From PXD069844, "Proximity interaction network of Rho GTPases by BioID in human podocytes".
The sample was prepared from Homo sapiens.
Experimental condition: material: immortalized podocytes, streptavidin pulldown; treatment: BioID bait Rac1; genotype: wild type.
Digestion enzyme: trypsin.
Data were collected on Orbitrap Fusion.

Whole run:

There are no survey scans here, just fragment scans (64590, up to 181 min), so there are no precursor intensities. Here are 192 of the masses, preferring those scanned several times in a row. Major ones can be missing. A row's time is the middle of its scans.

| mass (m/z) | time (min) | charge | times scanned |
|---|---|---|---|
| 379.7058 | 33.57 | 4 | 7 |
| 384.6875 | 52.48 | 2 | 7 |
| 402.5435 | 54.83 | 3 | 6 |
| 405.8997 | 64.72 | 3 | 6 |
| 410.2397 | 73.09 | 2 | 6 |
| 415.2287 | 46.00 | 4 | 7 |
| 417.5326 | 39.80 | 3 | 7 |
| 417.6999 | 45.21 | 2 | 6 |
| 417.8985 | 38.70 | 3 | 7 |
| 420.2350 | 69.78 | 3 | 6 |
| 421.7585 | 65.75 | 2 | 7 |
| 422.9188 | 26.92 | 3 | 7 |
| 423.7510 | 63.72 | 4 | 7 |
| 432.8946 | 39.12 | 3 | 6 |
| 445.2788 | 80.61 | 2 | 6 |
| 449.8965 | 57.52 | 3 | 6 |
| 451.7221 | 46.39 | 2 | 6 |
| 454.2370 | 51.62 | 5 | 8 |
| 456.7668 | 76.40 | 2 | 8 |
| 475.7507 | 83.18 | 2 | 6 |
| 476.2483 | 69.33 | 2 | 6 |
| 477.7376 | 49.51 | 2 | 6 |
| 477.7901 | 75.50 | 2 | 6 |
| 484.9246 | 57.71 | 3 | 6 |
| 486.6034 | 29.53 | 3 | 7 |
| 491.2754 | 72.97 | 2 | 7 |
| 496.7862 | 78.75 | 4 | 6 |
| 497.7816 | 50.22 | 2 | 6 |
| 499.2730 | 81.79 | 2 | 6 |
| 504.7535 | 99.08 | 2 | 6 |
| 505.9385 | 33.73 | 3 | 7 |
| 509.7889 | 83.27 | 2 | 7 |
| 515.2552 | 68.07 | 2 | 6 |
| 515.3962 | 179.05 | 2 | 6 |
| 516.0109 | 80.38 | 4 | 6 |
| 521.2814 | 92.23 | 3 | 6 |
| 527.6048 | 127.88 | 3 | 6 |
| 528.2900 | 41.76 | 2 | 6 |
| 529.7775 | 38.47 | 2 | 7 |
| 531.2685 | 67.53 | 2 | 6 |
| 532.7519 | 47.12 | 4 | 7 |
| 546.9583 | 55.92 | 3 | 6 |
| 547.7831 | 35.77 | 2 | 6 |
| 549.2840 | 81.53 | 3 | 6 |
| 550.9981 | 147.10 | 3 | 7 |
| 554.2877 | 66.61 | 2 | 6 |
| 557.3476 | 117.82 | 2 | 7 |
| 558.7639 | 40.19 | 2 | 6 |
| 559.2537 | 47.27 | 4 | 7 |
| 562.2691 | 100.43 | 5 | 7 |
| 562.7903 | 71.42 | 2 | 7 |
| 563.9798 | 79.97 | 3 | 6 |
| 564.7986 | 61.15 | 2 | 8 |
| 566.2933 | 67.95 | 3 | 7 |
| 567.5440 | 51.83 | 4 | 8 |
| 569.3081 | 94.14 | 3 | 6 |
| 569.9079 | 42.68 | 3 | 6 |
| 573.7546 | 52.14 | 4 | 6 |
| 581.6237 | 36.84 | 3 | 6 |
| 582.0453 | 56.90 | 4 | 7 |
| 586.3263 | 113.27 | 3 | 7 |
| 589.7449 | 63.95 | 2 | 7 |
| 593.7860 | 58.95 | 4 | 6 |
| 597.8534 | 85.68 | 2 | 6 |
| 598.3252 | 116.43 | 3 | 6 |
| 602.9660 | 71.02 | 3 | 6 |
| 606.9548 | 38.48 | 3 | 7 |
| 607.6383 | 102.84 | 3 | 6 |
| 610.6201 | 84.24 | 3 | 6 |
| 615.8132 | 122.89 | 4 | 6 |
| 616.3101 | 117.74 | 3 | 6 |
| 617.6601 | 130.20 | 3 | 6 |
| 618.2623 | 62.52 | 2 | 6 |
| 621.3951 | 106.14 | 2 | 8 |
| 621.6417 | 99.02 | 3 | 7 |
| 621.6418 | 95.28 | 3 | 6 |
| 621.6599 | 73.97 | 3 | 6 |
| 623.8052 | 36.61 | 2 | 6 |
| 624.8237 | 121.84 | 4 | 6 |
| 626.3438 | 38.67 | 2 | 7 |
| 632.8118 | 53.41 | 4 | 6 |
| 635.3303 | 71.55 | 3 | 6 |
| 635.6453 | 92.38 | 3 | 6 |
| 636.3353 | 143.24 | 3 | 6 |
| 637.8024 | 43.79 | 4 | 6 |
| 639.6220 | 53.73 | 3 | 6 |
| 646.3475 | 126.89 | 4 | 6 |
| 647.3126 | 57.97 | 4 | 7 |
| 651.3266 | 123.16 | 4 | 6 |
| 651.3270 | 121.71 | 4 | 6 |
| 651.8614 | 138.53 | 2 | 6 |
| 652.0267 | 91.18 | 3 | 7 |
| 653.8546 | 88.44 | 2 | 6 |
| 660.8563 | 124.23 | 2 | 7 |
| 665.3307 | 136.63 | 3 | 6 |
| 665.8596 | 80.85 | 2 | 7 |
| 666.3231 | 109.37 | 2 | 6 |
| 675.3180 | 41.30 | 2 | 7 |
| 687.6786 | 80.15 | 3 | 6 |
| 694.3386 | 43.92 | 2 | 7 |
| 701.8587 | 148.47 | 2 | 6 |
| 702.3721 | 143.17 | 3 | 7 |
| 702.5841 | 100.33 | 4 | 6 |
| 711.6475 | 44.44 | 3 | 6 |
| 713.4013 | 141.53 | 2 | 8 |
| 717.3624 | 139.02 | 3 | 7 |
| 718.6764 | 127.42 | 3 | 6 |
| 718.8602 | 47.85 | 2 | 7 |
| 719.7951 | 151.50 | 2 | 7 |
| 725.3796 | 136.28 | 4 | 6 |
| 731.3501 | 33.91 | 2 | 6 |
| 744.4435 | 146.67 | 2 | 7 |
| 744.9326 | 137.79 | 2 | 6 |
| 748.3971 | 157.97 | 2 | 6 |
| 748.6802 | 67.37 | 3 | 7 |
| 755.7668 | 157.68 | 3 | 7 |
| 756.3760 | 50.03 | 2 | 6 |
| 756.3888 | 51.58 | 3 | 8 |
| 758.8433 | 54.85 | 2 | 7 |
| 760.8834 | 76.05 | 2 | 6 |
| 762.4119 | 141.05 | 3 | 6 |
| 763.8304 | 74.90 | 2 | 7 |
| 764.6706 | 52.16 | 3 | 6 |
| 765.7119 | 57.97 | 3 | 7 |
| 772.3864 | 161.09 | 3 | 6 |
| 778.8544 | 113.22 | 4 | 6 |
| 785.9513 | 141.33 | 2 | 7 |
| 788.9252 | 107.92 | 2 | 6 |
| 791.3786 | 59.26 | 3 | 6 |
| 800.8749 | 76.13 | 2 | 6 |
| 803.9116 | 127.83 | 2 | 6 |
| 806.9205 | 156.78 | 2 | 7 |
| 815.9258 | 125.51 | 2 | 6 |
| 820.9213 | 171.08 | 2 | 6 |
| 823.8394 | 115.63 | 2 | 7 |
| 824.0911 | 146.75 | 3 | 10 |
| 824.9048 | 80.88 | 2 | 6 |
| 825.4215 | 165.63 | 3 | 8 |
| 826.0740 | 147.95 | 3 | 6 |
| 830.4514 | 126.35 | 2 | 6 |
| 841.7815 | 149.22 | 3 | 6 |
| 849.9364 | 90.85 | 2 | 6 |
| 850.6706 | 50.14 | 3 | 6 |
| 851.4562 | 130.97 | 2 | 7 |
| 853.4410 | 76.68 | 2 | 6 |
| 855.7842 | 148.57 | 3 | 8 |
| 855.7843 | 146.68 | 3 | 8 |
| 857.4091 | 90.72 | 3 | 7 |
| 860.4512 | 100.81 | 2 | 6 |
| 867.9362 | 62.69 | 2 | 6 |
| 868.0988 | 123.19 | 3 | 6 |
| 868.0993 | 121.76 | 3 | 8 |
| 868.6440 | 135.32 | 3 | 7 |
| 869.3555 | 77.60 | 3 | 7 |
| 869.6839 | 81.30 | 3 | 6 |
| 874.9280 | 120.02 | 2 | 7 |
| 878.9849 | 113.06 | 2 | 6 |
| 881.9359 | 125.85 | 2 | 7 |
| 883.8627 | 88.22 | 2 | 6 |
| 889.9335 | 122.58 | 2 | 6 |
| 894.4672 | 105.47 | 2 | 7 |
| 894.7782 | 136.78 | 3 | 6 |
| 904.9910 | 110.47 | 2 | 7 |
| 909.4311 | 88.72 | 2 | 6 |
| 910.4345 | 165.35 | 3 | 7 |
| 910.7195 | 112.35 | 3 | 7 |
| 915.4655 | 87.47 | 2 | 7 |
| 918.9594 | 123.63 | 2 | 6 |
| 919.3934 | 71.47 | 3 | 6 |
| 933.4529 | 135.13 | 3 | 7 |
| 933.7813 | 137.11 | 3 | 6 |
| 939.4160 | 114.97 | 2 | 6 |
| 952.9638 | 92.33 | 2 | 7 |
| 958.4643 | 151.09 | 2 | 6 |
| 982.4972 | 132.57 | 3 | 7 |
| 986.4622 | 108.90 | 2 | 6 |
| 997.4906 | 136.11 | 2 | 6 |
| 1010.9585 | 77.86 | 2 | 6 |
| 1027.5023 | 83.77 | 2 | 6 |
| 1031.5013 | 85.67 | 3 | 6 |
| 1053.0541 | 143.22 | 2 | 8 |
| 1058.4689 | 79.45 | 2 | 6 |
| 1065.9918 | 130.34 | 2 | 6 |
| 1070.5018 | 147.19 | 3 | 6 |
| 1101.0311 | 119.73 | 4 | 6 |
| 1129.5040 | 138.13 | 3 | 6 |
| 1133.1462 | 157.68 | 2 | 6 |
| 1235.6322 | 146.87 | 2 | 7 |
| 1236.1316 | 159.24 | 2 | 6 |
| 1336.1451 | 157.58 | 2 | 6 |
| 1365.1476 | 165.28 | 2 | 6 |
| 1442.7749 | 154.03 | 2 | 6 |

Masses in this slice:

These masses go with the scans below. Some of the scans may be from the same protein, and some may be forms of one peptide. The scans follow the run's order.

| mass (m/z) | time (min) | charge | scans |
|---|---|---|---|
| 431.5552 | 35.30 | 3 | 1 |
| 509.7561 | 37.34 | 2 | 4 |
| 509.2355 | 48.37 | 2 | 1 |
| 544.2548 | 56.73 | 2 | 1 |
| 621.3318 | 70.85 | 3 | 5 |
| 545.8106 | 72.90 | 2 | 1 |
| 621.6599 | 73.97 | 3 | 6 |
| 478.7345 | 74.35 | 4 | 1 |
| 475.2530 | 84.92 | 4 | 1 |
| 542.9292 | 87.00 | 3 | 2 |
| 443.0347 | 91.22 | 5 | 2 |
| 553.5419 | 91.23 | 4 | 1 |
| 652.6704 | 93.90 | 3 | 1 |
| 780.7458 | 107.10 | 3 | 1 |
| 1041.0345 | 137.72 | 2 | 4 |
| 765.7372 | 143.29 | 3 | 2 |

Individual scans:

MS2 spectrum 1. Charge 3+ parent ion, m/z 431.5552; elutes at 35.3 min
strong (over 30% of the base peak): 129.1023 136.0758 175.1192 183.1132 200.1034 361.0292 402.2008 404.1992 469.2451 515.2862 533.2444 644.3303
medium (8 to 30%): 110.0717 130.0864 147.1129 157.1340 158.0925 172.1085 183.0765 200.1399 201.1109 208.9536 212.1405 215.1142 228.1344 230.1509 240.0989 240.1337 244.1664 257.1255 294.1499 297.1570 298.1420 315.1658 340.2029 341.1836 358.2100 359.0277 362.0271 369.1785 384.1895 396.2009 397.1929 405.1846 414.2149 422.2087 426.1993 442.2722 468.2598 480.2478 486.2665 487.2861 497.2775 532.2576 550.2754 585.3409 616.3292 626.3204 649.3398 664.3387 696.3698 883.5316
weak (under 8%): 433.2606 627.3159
Candidates, best first:
1. KADSLEVQQM[Oxidation]K: near certain
Interpreted peaks: 129.1023 y1-H2O, 130.0864 y1-NH3, 147.1129 y1, 183.1132 b2-NH3, 200.1399 b2, 230.1509 y2-CH4SO, 294.1499 y2, 297.1570 b3-H2O, 298.1420 b3-NH3, 315.1658 b3, 358.2100 y3-CH4SO, 384.1895 b4-H2O, 402.2008 b4, 404.1992 y3-H2O, 405.1846 y3-NH3, 422.2087 y3, 486.2665 y4-CH4SO, 497.2775 b5-H2O, 515.2862 b5, 532.2576 y4-H2O, 533.2444 y4-NH3, 550.2754 y4, 585.3409 y5-CH4SO, 616.3292 a6, 626.3204 b6-H2O, 644.3303 b6, 649.3398 y5

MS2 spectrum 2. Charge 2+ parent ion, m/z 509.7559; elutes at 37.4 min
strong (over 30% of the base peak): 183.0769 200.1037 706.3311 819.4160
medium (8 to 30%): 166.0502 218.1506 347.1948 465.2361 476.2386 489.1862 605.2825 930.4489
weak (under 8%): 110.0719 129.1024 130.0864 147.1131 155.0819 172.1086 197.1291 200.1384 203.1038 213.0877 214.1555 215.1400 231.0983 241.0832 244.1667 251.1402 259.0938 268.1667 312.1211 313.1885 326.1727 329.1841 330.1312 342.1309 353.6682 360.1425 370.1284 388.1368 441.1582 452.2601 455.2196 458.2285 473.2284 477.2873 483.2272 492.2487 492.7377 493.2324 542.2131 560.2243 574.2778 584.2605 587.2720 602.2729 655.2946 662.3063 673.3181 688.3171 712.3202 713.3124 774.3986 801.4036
Candidates, best first:
1. AQITEEEAK: near certain
Interpreted peaks: 129.1024 y1-H2O, 130.0864 y1-NH3, 147.1131 y1, 172.1086 a2, 183.0769 b2-NH3, 197.1291 int IT-H2O, 200.1037 b2, 200.1384 y2-H2O, 203.1038 int TE-CO, 213.0877 int TE-H2O, 215.1400 int IT, 218.1506 y2, 231.0983 int TE, 241.0832 int EE-H2O, 259.0938 int EE, 312.1211 int EEA-H2O, 313.1885 b3, 329.1841 y3-H2O, 330.1312 int EEA, 342.1309 int TEE-H2O, 347.1948 y3, 353.6682 y6++, 360.1425 int TEE, 370.1284 int EEE-H2O, 388.1368 int EEE, 458.2285 y4-H2O, 465.2361 y8-H2O++, 473.2284 int ITEE, 476.2386 y4, 489.1862 int TEEE, 587.2720 y5-H2O, 605.2825 y5, 655.2946 b6-NH3, 688.3171 y6-H2O, 706.3311 y6, 801.4036 y7-H2O, 819.4160 y7, 930.4489 y8-NH3

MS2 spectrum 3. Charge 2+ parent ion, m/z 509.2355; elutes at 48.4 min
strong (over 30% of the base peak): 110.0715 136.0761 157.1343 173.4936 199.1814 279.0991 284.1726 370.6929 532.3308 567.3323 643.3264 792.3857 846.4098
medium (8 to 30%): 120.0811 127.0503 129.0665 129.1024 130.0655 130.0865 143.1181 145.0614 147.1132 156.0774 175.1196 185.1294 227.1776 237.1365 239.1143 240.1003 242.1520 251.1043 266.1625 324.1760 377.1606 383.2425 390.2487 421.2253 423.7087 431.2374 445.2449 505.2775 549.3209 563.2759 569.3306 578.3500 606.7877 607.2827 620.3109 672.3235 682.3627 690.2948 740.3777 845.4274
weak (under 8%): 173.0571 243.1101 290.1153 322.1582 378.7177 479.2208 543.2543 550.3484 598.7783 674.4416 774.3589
Candidates, best first:
1. GDYDPSVHK: near certain
Interpreted peaks: 110.0715 immonium H, 129.1024 y1-H2O, 130.0865 y1-NH3, 136.0761 immonium Y, 145.0614 a2, 147.1132 y1, 173.0571 b2, 266.1625 y2-H2O, 284.1726 y2, 383.2425 y3, 421.2253 int PSVH, 549.3209 y5-H2O, 567.3323 y5, 682.3627 y6, 845.4274 y7

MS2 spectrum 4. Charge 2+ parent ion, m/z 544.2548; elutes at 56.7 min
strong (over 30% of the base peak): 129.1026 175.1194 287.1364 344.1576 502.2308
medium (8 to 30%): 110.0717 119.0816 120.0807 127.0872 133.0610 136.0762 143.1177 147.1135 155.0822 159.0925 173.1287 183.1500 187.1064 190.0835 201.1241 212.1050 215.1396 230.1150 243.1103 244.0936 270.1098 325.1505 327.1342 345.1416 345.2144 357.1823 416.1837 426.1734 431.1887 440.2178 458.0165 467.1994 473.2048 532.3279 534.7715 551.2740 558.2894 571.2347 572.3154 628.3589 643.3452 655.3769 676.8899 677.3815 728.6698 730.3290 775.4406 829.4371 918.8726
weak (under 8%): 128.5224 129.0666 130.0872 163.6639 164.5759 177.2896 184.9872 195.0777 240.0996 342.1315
Candidates, best first:
1. TQDAGIASGPGN: near certain
Interpreted peaks: 133.0610 y1, 190.0835 y2, 212.1050 b2-H2O, 230.1150 b2, 244.0936 int DAG, 270.1098 y3-NH3, 287.1364 y3, 327.1342 b3-H2O, 344.1576 y4, 345.1416 b3, 416.1837 b4, 431.1887 y5, 473.2048 b5, 502.2308 y6

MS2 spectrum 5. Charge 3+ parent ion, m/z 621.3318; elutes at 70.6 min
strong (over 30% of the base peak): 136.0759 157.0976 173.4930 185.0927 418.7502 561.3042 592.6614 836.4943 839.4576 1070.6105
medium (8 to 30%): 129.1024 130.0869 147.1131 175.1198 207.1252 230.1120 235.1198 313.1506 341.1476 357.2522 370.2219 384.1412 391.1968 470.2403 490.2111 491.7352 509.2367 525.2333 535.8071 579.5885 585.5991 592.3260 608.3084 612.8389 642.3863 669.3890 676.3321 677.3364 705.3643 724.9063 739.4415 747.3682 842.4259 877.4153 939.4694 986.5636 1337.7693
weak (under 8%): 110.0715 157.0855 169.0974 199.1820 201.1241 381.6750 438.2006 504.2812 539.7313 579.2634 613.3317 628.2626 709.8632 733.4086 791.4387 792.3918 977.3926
Candidates, best first:
1. SPPDQPAVPHPPPSTPIK: near certain
Interpreted peaks: 110.0715 immonium H, 129.1024 y1-H2O, 130.0869 y1-NH3, 147.1131 y1, 157.0976 a2, 169.0974 int PA, 185.0927 b2, 207.1252 int PH-CO, 235.1198 int PH, 341.1476 int PDQ, 357.2522 y3, 370.2219 y7++, 418.7502 y8++, 438.2006 int PPDQ, 509.2367 int PDQPA, 525.2333 b5, 535.8071 y10++, 592.3260 y17+++, 592.6614 y17+++ M+1, 608.3084 int PDQPAV, 642.3863 y6, 669.3890 y13++, 724.9063 y14-NH3++, 733.4086 y14++, 739.4415 y7, 792.3918 b8, 836.4943 y8, 839.4576 y16++, 1070.6105 y10, 1337.7693 y13

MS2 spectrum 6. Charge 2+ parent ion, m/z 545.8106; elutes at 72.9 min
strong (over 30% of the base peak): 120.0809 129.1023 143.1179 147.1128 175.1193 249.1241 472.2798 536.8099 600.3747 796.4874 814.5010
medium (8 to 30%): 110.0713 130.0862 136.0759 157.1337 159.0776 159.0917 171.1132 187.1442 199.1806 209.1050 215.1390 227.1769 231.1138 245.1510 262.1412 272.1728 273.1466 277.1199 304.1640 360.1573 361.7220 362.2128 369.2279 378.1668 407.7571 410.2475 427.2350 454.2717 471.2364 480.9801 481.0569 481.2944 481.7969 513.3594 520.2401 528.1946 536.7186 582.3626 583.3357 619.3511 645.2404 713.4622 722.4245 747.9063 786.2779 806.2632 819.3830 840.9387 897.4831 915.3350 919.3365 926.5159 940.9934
Candidates, best first:
1. EFTIKPLDK: near certain
Interpreted peaks: 120.0809 immonium F, 129.1023 y1-H2O, 130.0862 y1-NH3, 147.1128 y1, 187.1442 int TI-CO, 215.1390 int TI, 249.1241 a2, 262.1412 y2, 277.1199 b2, 360.1573 b3-H2O, 378.1668 b3, 407.7571 y7++, 454.2717 y4-H2O, 472.2798 y4, 481.2944 y8++, 481.7969 y8++ M+1, 536.8099 p-H2O++, 582.3626 y5-H2O, 583.3357 y5-NH3, 600.3747 y5, 619.3511 b5, 713.4622 y6, 796.4874 y7-H2O, 814.5010 y7, 926.5159 b8-H2O

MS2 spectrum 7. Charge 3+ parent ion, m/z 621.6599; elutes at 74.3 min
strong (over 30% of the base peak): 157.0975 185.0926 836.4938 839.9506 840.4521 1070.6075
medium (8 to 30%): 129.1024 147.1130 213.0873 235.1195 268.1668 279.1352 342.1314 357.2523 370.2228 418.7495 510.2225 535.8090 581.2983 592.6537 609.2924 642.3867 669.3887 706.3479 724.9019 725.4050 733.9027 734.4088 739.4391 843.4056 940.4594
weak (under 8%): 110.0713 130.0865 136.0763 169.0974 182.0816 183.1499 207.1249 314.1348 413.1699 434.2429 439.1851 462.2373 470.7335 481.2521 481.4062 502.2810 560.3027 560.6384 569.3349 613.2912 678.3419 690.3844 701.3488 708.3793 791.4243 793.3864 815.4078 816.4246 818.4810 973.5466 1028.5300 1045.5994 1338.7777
Relative to scan 5, this peptide measures about 0.98 Da heavier. Recurring here: that scan's y6, y7, y7++, y8, y8++, y10, y10++ and y13++. Moved by the same mass, divided by the ion's charge: scan 5's b8 to 793.3864, y14++ to 733.9027, y16++ to 839.9506, y17+++ to 592.6537.
Candidates, best first:
1. SPPDQ[Deamidated]PAVPHPPPSTPIK: near certain
Interpreted peaks: 110.0713 immonium H, 129.1024 y1-H2O, 130.0865 y1-NH3, 147.1130 y1, 157.0975 a2, 169.0974 int PA, 185.0926 b2, 207.1249 int PH-CO, 213.0873 int PD, 235.1195 int PH, 268.1668 int PAV, 342.1314 int PDQ[Deamidated], 357.2523 y3, 370.2228 y7++, 413.1699 int DQ[Deamidated]PA, 418.7495 y8++, 439.1851 int PPDQ[Deamidated], 502.2810 int PAVPH, 510.2225 int PDQ[Deamidated]PA, 535.8090 y10++, 560.3027 y16+++, 560.6384 y16+++ M+1, 592.6537 y17+++, 609.2924 int PDQ[Deamidated]PAV, 642.3867 y6, 669.3887 y13++, 724.9019 y14-H2O++, 725.4050 y14-NH3++, 733.9027 y14++, 734.4088 y14++ M+1, 739.4391 y7, 791.4243 y15++, 793.3864 b8, 818.4810 y8-H2O, 836.4938 y8, 839.9506 y16++, 840.4521 y16++ M+1, 973.5466 y9, 1070.6075 y10

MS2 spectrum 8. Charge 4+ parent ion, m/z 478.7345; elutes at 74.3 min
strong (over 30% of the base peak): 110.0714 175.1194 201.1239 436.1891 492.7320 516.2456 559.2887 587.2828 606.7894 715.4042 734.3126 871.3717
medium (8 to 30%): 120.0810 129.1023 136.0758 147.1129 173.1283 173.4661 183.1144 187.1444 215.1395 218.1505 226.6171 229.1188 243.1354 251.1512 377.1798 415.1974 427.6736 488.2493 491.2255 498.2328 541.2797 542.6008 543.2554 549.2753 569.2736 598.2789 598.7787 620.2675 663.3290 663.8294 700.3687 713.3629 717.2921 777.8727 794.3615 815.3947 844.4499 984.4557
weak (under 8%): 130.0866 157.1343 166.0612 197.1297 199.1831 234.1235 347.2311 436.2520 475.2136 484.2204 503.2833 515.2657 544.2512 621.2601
Candidates, best first:
1. ERETALDILHNENSDR: near certain
Interpreted peaks: 110.0714 immonium H, 175.1194 y1, 201.1239 int LD-CO, 229.1188 int LD, 251.1512 int LH, 377.1798 y3, 415.1974 b3, 427.6736 y7-NH3++, 436.1891 y7++, 484.2204 y8-NH3++, 488.2493 a4, 491.2255 y4, 492.7320 y8++, 498.2328 b4-H2O, 516.2456 b4, 549.2753 y9++, 559.2887 a5, 569.2736 b5-H2O, 587.2828 b5, 598.2789 y10-NH3++, 598.7787 y10-NH3++ M+1, 606.7894 y10++, 620.2675 y5, 663.3290 y11++, 663.8294 y11++ M+1, 700.3687 b6, 717.2921 y6-NH3, 734.3126 y6, 815.3947 b7, 871.3717 y7, 984.4557 y8

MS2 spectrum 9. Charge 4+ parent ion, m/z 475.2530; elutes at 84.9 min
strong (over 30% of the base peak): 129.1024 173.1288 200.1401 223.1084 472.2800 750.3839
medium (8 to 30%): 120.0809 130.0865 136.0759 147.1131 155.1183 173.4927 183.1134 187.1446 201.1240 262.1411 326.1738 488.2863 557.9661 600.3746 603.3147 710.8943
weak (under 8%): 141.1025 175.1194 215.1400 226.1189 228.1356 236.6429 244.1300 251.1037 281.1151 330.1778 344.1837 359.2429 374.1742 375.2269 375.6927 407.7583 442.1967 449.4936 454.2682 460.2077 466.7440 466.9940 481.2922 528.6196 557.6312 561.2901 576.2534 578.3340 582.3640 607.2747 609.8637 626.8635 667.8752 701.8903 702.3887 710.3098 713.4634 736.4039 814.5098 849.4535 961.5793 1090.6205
Relative to scan 6, the neutral mass is about 807.38 Da heavier. Shared peaks include scan 6's y1, y2, y4, y5, y6, y7, y7++ and y8++.
Candidates, best first:
1. NISYSDKEFTIKPLDK: near certain
Interpreted peaks: 120.0809 immonium F, 129.1024 y1-H2O, 130.0865 y1-NH3, 136.0759 immonium Y, 147.1131 y1, 200.1401 a2, 228.1356 b2, 236.6429 y4++, 244.1300 y2-H2O, 262.1411 y2, 326.1738 int PLD, 375.2269 y3, 407.7583 y7++, 454.2682 y4-H2O, 460.2077 int SDKE, 472.2800 y4, 481.2922 y8++, 528.6196 y13+++, 557.6312 y14+++, 557.9661 y14+++ M+1, 582.3640 y5-H2O, 600.3746 y5, 609.8637 y10++, 701.8903 y12-H2O++, 702.3887 y12-NH3++, 710.8943 y12++, 713.4634 y6, 814.5098 y7, 961.5793 y8, 1090.6205 y9
Probable second peptide in the scan: TVFDEAIR (2+), giving 175.1194 y1, 201.1240 b2, 359.2429 y3, 488.2863 y4, 603.3147 y5, 750.3839 y6, 849.4535 y7

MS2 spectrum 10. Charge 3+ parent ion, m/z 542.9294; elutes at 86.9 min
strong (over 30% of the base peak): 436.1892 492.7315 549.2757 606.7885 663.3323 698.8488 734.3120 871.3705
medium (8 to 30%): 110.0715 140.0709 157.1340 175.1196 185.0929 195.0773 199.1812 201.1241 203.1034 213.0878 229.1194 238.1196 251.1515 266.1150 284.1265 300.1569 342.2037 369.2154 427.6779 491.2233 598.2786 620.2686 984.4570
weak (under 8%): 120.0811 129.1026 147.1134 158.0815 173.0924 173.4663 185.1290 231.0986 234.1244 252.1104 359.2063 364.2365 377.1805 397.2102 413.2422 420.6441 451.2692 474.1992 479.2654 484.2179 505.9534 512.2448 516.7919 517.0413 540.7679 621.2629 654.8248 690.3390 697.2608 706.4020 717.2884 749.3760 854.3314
Relative to scan 8, the neutral mass is about 285.14 Da lighter. Recurring here: scan 8's y6, y7, y7++, y8, y8++, y9++, y10++ and y11++. Shifted by that mass: that scan's b4 to 231.0986 (b2 here).
Candidates, best first:
1. ETALDILHNENSDR: near certain
Interpreted peaks: 110.0715 immonium H, 157.1340 int AL-CO, 173.0924 int TA, 175.1196 y1, 185.1290 int AL, 201.1241 int LD-CO, 203.1034 a2, 213.0878 b2-H2O, 229.1194 int LD, 231.0986 b2, 251.1515 int LH, 252.1104 int HN, 284.1265 b3-H2O, 300.1569 int ALD, 342.2037 int LDI, 364.2365 int ILH, 377.1805 y3, 397.2102 b4-H2O, 413.2422 int ALDI, 427.6779 y7-NH3++, 436.1892 y7++, 474.1992 y4-NH3, 479.2654 int DILH, 484.2179 y8-NH3++, 491.2233 y4, 492.7315 y8++, 549.2757 y9++, 598.2786 y10-NH3++, 606.7885 y10++, 620.2686 y5, 663.3323 y11++, 690.3390 y12-NH3++, 698.8488 y12++, 717.2884 y6-NH3, 734.3120 y6, 749.3760 y13++, 871.3705 y7, 984.4570 y8

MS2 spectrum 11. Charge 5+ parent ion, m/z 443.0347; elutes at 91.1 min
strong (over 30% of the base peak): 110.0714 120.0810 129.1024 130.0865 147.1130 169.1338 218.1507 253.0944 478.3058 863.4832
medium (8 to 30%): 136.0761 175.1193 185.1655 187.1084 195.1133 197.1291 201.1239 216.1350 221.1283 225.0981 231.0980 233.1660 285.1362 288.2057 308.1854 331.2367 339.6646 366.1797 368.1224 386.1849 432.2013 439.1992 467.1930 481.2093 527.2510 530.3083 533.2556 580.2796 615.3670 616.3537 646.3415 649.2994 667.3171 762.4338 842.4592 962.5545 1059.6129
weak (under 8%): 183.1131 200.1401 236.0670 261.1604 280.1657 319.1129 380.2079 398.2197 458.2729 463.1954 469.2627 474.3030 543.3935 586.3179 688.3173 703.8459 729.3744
Candidates, best first:
1. VLDHDVSKEEPVTFHFLAK: near certain
Interpreted peaks: 110.0714 immonium H, 120.0810 immonium F, 129.1024 y1-H2O, 130.0865 y1-NH3, 147.1130 y1, 169.1338 int PV-CO, 185.1655 a2, 187.1084 int VS, 197.1291 int PV, 200.1401 y2-H2O, 201.1239 y2-NH3, 216.1350 int SK, 218.1507 y2, 225.0981 int DH-CO, 233.1660 int FL-CO, 253.0944 int DH, 261.1604 int FL, 285.1362 int FH, 308.1854 y5++, 331.2367 y3, 366.1797 int LDH, 368.1224 int DHD, 386.1849 int TFH, 398.2197 int HFL, 439.1992 int HDVS, 467.1930 int DHDV, 469.2627 int HFLA, 478.3058 y4, 481.2093 int LDHD, 530.3083 y9++, 533.2556 int TFHF, 580.2796 b5, 586.3179 y10-NH3++, 615.3670 y5, 729.3744 int PVTFHF, 762.4338 y6, 863.4832 y7, 962.5545 y8, 1059.6129 y9

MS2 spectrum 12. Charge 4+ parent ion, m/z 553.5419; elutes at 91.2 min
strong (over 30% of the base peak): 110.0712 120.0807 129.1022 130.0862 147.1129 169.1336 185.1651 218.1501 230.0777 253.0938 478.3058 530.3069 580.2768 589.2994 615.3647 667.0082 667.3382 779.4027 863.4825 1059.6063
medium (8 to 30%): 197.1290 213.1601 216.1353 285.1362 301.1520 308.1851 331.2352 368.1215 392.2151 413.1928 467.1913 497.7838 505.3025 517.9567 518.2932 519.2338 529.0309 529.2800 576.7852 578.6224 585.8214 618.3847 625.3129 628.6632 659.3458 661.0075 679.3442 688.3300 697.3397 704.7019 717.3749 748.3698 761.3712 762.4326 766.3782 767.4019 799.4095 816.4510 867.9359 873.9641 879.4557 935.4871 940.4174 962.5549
Same neutral mass as scan 11, at another charge and at about the same time. Shared peaks include that scan's y4, y5, y5++, y6, y7, y8, y9 and y9++.
Candidates, best first:
1. VLDHDVSKEEPVTFHFLAK: near certain
Interpreted peaks: 110.0712 immonium H, 120.0807 immonium F, 129.1022 y1-H2O, 130.0862 y1-NH3, 147.1129 y1, 169.1336 int PV-CO, 185.1651 a2, 197.1290 int PV, 213.1601 b2, 216.1353 int SK, 218.1501 y2, 253.0938 int DH, 285.1362 int FH, 308.1851 y5++, 331.2352 y3, 368.1215 int DHD, 467.1913 int DHDV, 478.3058 y4, 530.3069 y9++, 576.7852 b10++, 578.6224 b15+++, 580.2768 b5, 585.8214 y10-H2O++, 615.3647 y5, 625.3129 b11++, 628.6632 y16+++, 659.3458 y11++, 667.0082 y17+++, 667.3382 y17+++ M+1, 679.3442 b6, 704.7019 y18+++, 748.3698 b7-H2O, 762.4326 y6, 766.3782 b7, 816.4510 y14++, 863.4825 y7, 873.9641 y15++, 962.5549 y8, 1059.6063 y9

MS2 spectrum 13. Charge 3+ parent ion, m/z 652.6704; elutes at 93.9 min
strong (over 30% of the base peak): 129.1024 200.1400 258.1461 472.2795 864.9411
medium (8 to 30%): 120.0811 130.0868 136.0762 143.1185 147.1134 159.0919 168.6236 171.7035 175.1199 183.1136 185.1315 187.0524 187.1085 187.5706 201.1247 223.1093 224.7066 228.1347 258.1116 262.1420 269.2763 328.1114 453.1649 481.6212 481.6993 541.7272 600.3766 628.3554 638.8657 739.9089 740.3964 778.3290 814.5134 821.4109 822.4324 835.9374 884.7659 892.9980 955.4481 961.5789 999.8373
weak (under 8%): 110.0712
Relative to scan 9, the neutral mass is about 58.01 Da heavier. Recurring here: that scan's b2, y1, y2, y4, y5, y7 and y8. Shifted by that mass, divided by the ion's charge: that scan's y10++ to 638.8657.
Candidates, best first:
1. NISYSDK[Carboxymethyl]EFTIKPLDK: likely
Interpreted peaks: 120.0811 immonium F, 129.1024 y1-H2O, 130.0868 y1-NH3, 136.0762 immonium Y, 147.1134 y1, 183.1136 int IS-H2O, 200.1400 a2, 201.1247 int IS, 228.1347 b2, 262.1420 y2, 453.1649 int SYSD, 472.2795 y4, 600.3766 y5, 638.8657 y10++, 814.5134 y7, 864.9411 y14++, 961.5789 y8

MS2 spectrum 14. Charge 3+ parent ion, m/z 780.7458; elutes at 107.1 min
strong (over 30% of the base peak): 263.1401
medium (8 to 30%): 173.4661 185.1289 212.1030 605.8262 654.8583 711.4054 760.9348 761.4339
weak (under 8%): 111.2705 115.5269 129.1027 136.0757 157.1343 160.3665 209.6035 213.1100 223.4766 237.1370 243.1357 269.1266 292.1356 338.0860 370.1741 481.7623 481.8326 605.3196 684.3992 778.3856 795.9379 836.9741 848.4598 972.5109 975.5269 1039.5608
Candidates, best first:
1. AIIEKEYQPHVIVSTTGPNPF: very likely
Interpreted peaks: 136.0757 immonium Y, 157.1343 a2, 185.1289 b2, 212.1030 int PN, 237.1370 int HV, 243.1357 int IE, 263.1401 y2, 269.1266 int GPN, 370.1741 int TGPN, 605.3196 b10++, 654.8583 b11++, 684.3992 b6, 711.4054 b12++, 760.9348 b13++, 761.4339 b13++ M+1, 795.9379 b14-NH3++, 975.5269 b8, 1039.5608 b19++

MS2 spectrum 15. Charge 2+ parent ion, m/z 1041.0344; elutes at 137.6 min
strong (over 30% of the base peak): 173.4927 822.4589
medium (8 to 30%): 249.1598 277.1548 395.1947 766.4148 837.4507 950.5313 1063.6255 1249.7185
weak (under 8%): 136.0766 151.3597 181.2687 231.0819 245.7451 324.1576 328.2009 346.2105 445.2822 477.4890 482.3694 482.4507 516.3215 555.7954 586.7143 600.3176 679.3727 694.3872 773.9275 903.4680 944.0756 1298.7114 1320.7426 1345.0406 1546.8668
Candidates, best first:
1. IYC[Carboxymethyl]PPEASVLLASYAVQAK: near certain
Interpreted peaks: 136.0766 immonium Y, 249.1598 a2, 277.1548 b2, 324.1576 int PPE, 328.2009 y3-H2O, 346.2105 y3, 395.1947 int PPEA, 445.2822 y4, 516.3215 y5, 679.3727 y6, 766.4148 y7, 773.9275 y15++, 822.4589 y16++, 837.4507 y8, 950.5313 y9, 1063.6255 y10, 1249.7185 y12, 1320.7426 y13, 1546.8668 y15

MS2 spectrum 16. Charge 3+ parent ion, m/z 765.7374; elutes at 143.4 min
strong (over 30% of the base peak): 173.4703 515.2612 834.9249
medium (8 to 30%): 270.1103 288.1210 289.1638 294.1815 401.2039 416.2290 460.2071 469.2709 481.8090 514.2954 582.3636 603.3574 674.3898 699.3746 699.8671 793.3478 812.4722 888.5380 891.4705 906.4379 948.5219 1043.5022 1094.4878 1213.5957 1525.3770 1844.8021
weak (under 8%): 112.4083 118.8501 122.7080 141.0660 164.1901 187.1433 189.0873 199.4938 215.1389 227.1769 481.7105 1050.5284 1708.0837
Candidates, best first:
1. GTELLLGVDALGLHIYDPENR: near certain
Interpreted peaks: 141.0660 b2-H2O, 227.1769 int LL, 270.1103 b3-H2O, 288.1210 b3, 289.1638 y2, 401.2039 b4, 514.2954 b5, 515.2612 y4, 699.3746 y12++, 793.3478 y6, 834.9249 y15++, 891.4705 y16++, 906.4379 y7, 1043.5022 y8, 1213.5957 y10

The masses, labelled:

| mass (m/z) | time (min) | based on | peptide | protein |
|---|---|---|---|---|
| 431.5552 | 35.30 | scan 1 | KADSLEVQQM[Oxidation]K | NF2 |
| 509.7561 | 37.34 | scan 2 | AQITEEEAK | NF2 |
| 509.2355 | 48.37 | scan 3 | GDYDPSVHK | NF2 |
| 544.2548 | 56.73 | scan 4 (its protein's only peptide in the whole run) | TQDAGIASGPGN | VAMP5 (rests on one peptide) |
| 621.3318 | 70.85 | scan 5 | SPPDQPAVPHPPPSTPIK | ADD1 |
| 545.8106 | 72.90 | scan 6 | EFTIKPLDK | NF2 |
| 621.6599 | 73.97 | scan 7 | SPPDQ[Deamidated]PAVPHPPPSTPIK | ADD1 |
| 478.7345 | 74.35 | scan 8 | ERETALDILHNENSDR | NF2 |
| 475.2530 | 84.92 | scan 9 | NISYSDKEFTIKPLDK | NF2 |
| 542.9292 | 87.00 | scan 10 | ETALDILHNENSDR | NF2 |
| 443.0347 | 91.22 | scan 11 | VLDHDVSKEEPVTFHFLAK | NF2 |
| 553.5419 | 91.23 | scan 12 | VLDHDVSKEEPVTFHFLAK | NF2 |
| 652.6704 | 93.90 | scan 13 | NISYSDK[Carboxymethyl]EFTIKPLDK (uncertain) | NF2, if the peptide is right |
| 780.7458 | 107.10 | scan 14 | AIIEKEYQPHVIVSTTGPNPF | ADD1 |
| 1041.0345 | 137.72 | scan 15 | IYC[Carboxymethyl]PPEASVLLASYAVQAK | NF2 |
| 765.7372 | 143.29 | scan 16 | GTELLLGVDALGLHIYDPENR | NF2 |

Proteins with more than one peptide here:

- Scans 1, 2, 3, 6, 8, 9, 10, 11, 12, 15 and 16: 10 peptides of Merlin (NF2, P35240). These scans cover residues 81-99, 131-149, 151-159, 229-249, 263-278, 312-322, 388-396 and 553-568 of its 595 residues. Scan 13 may belong here too.
- Scans 5, 7 and 14: 2 peptides of Alpha-adducin (ADD1, P35611). These scans cover residues 544-564 and 600-617 of its 737 residues.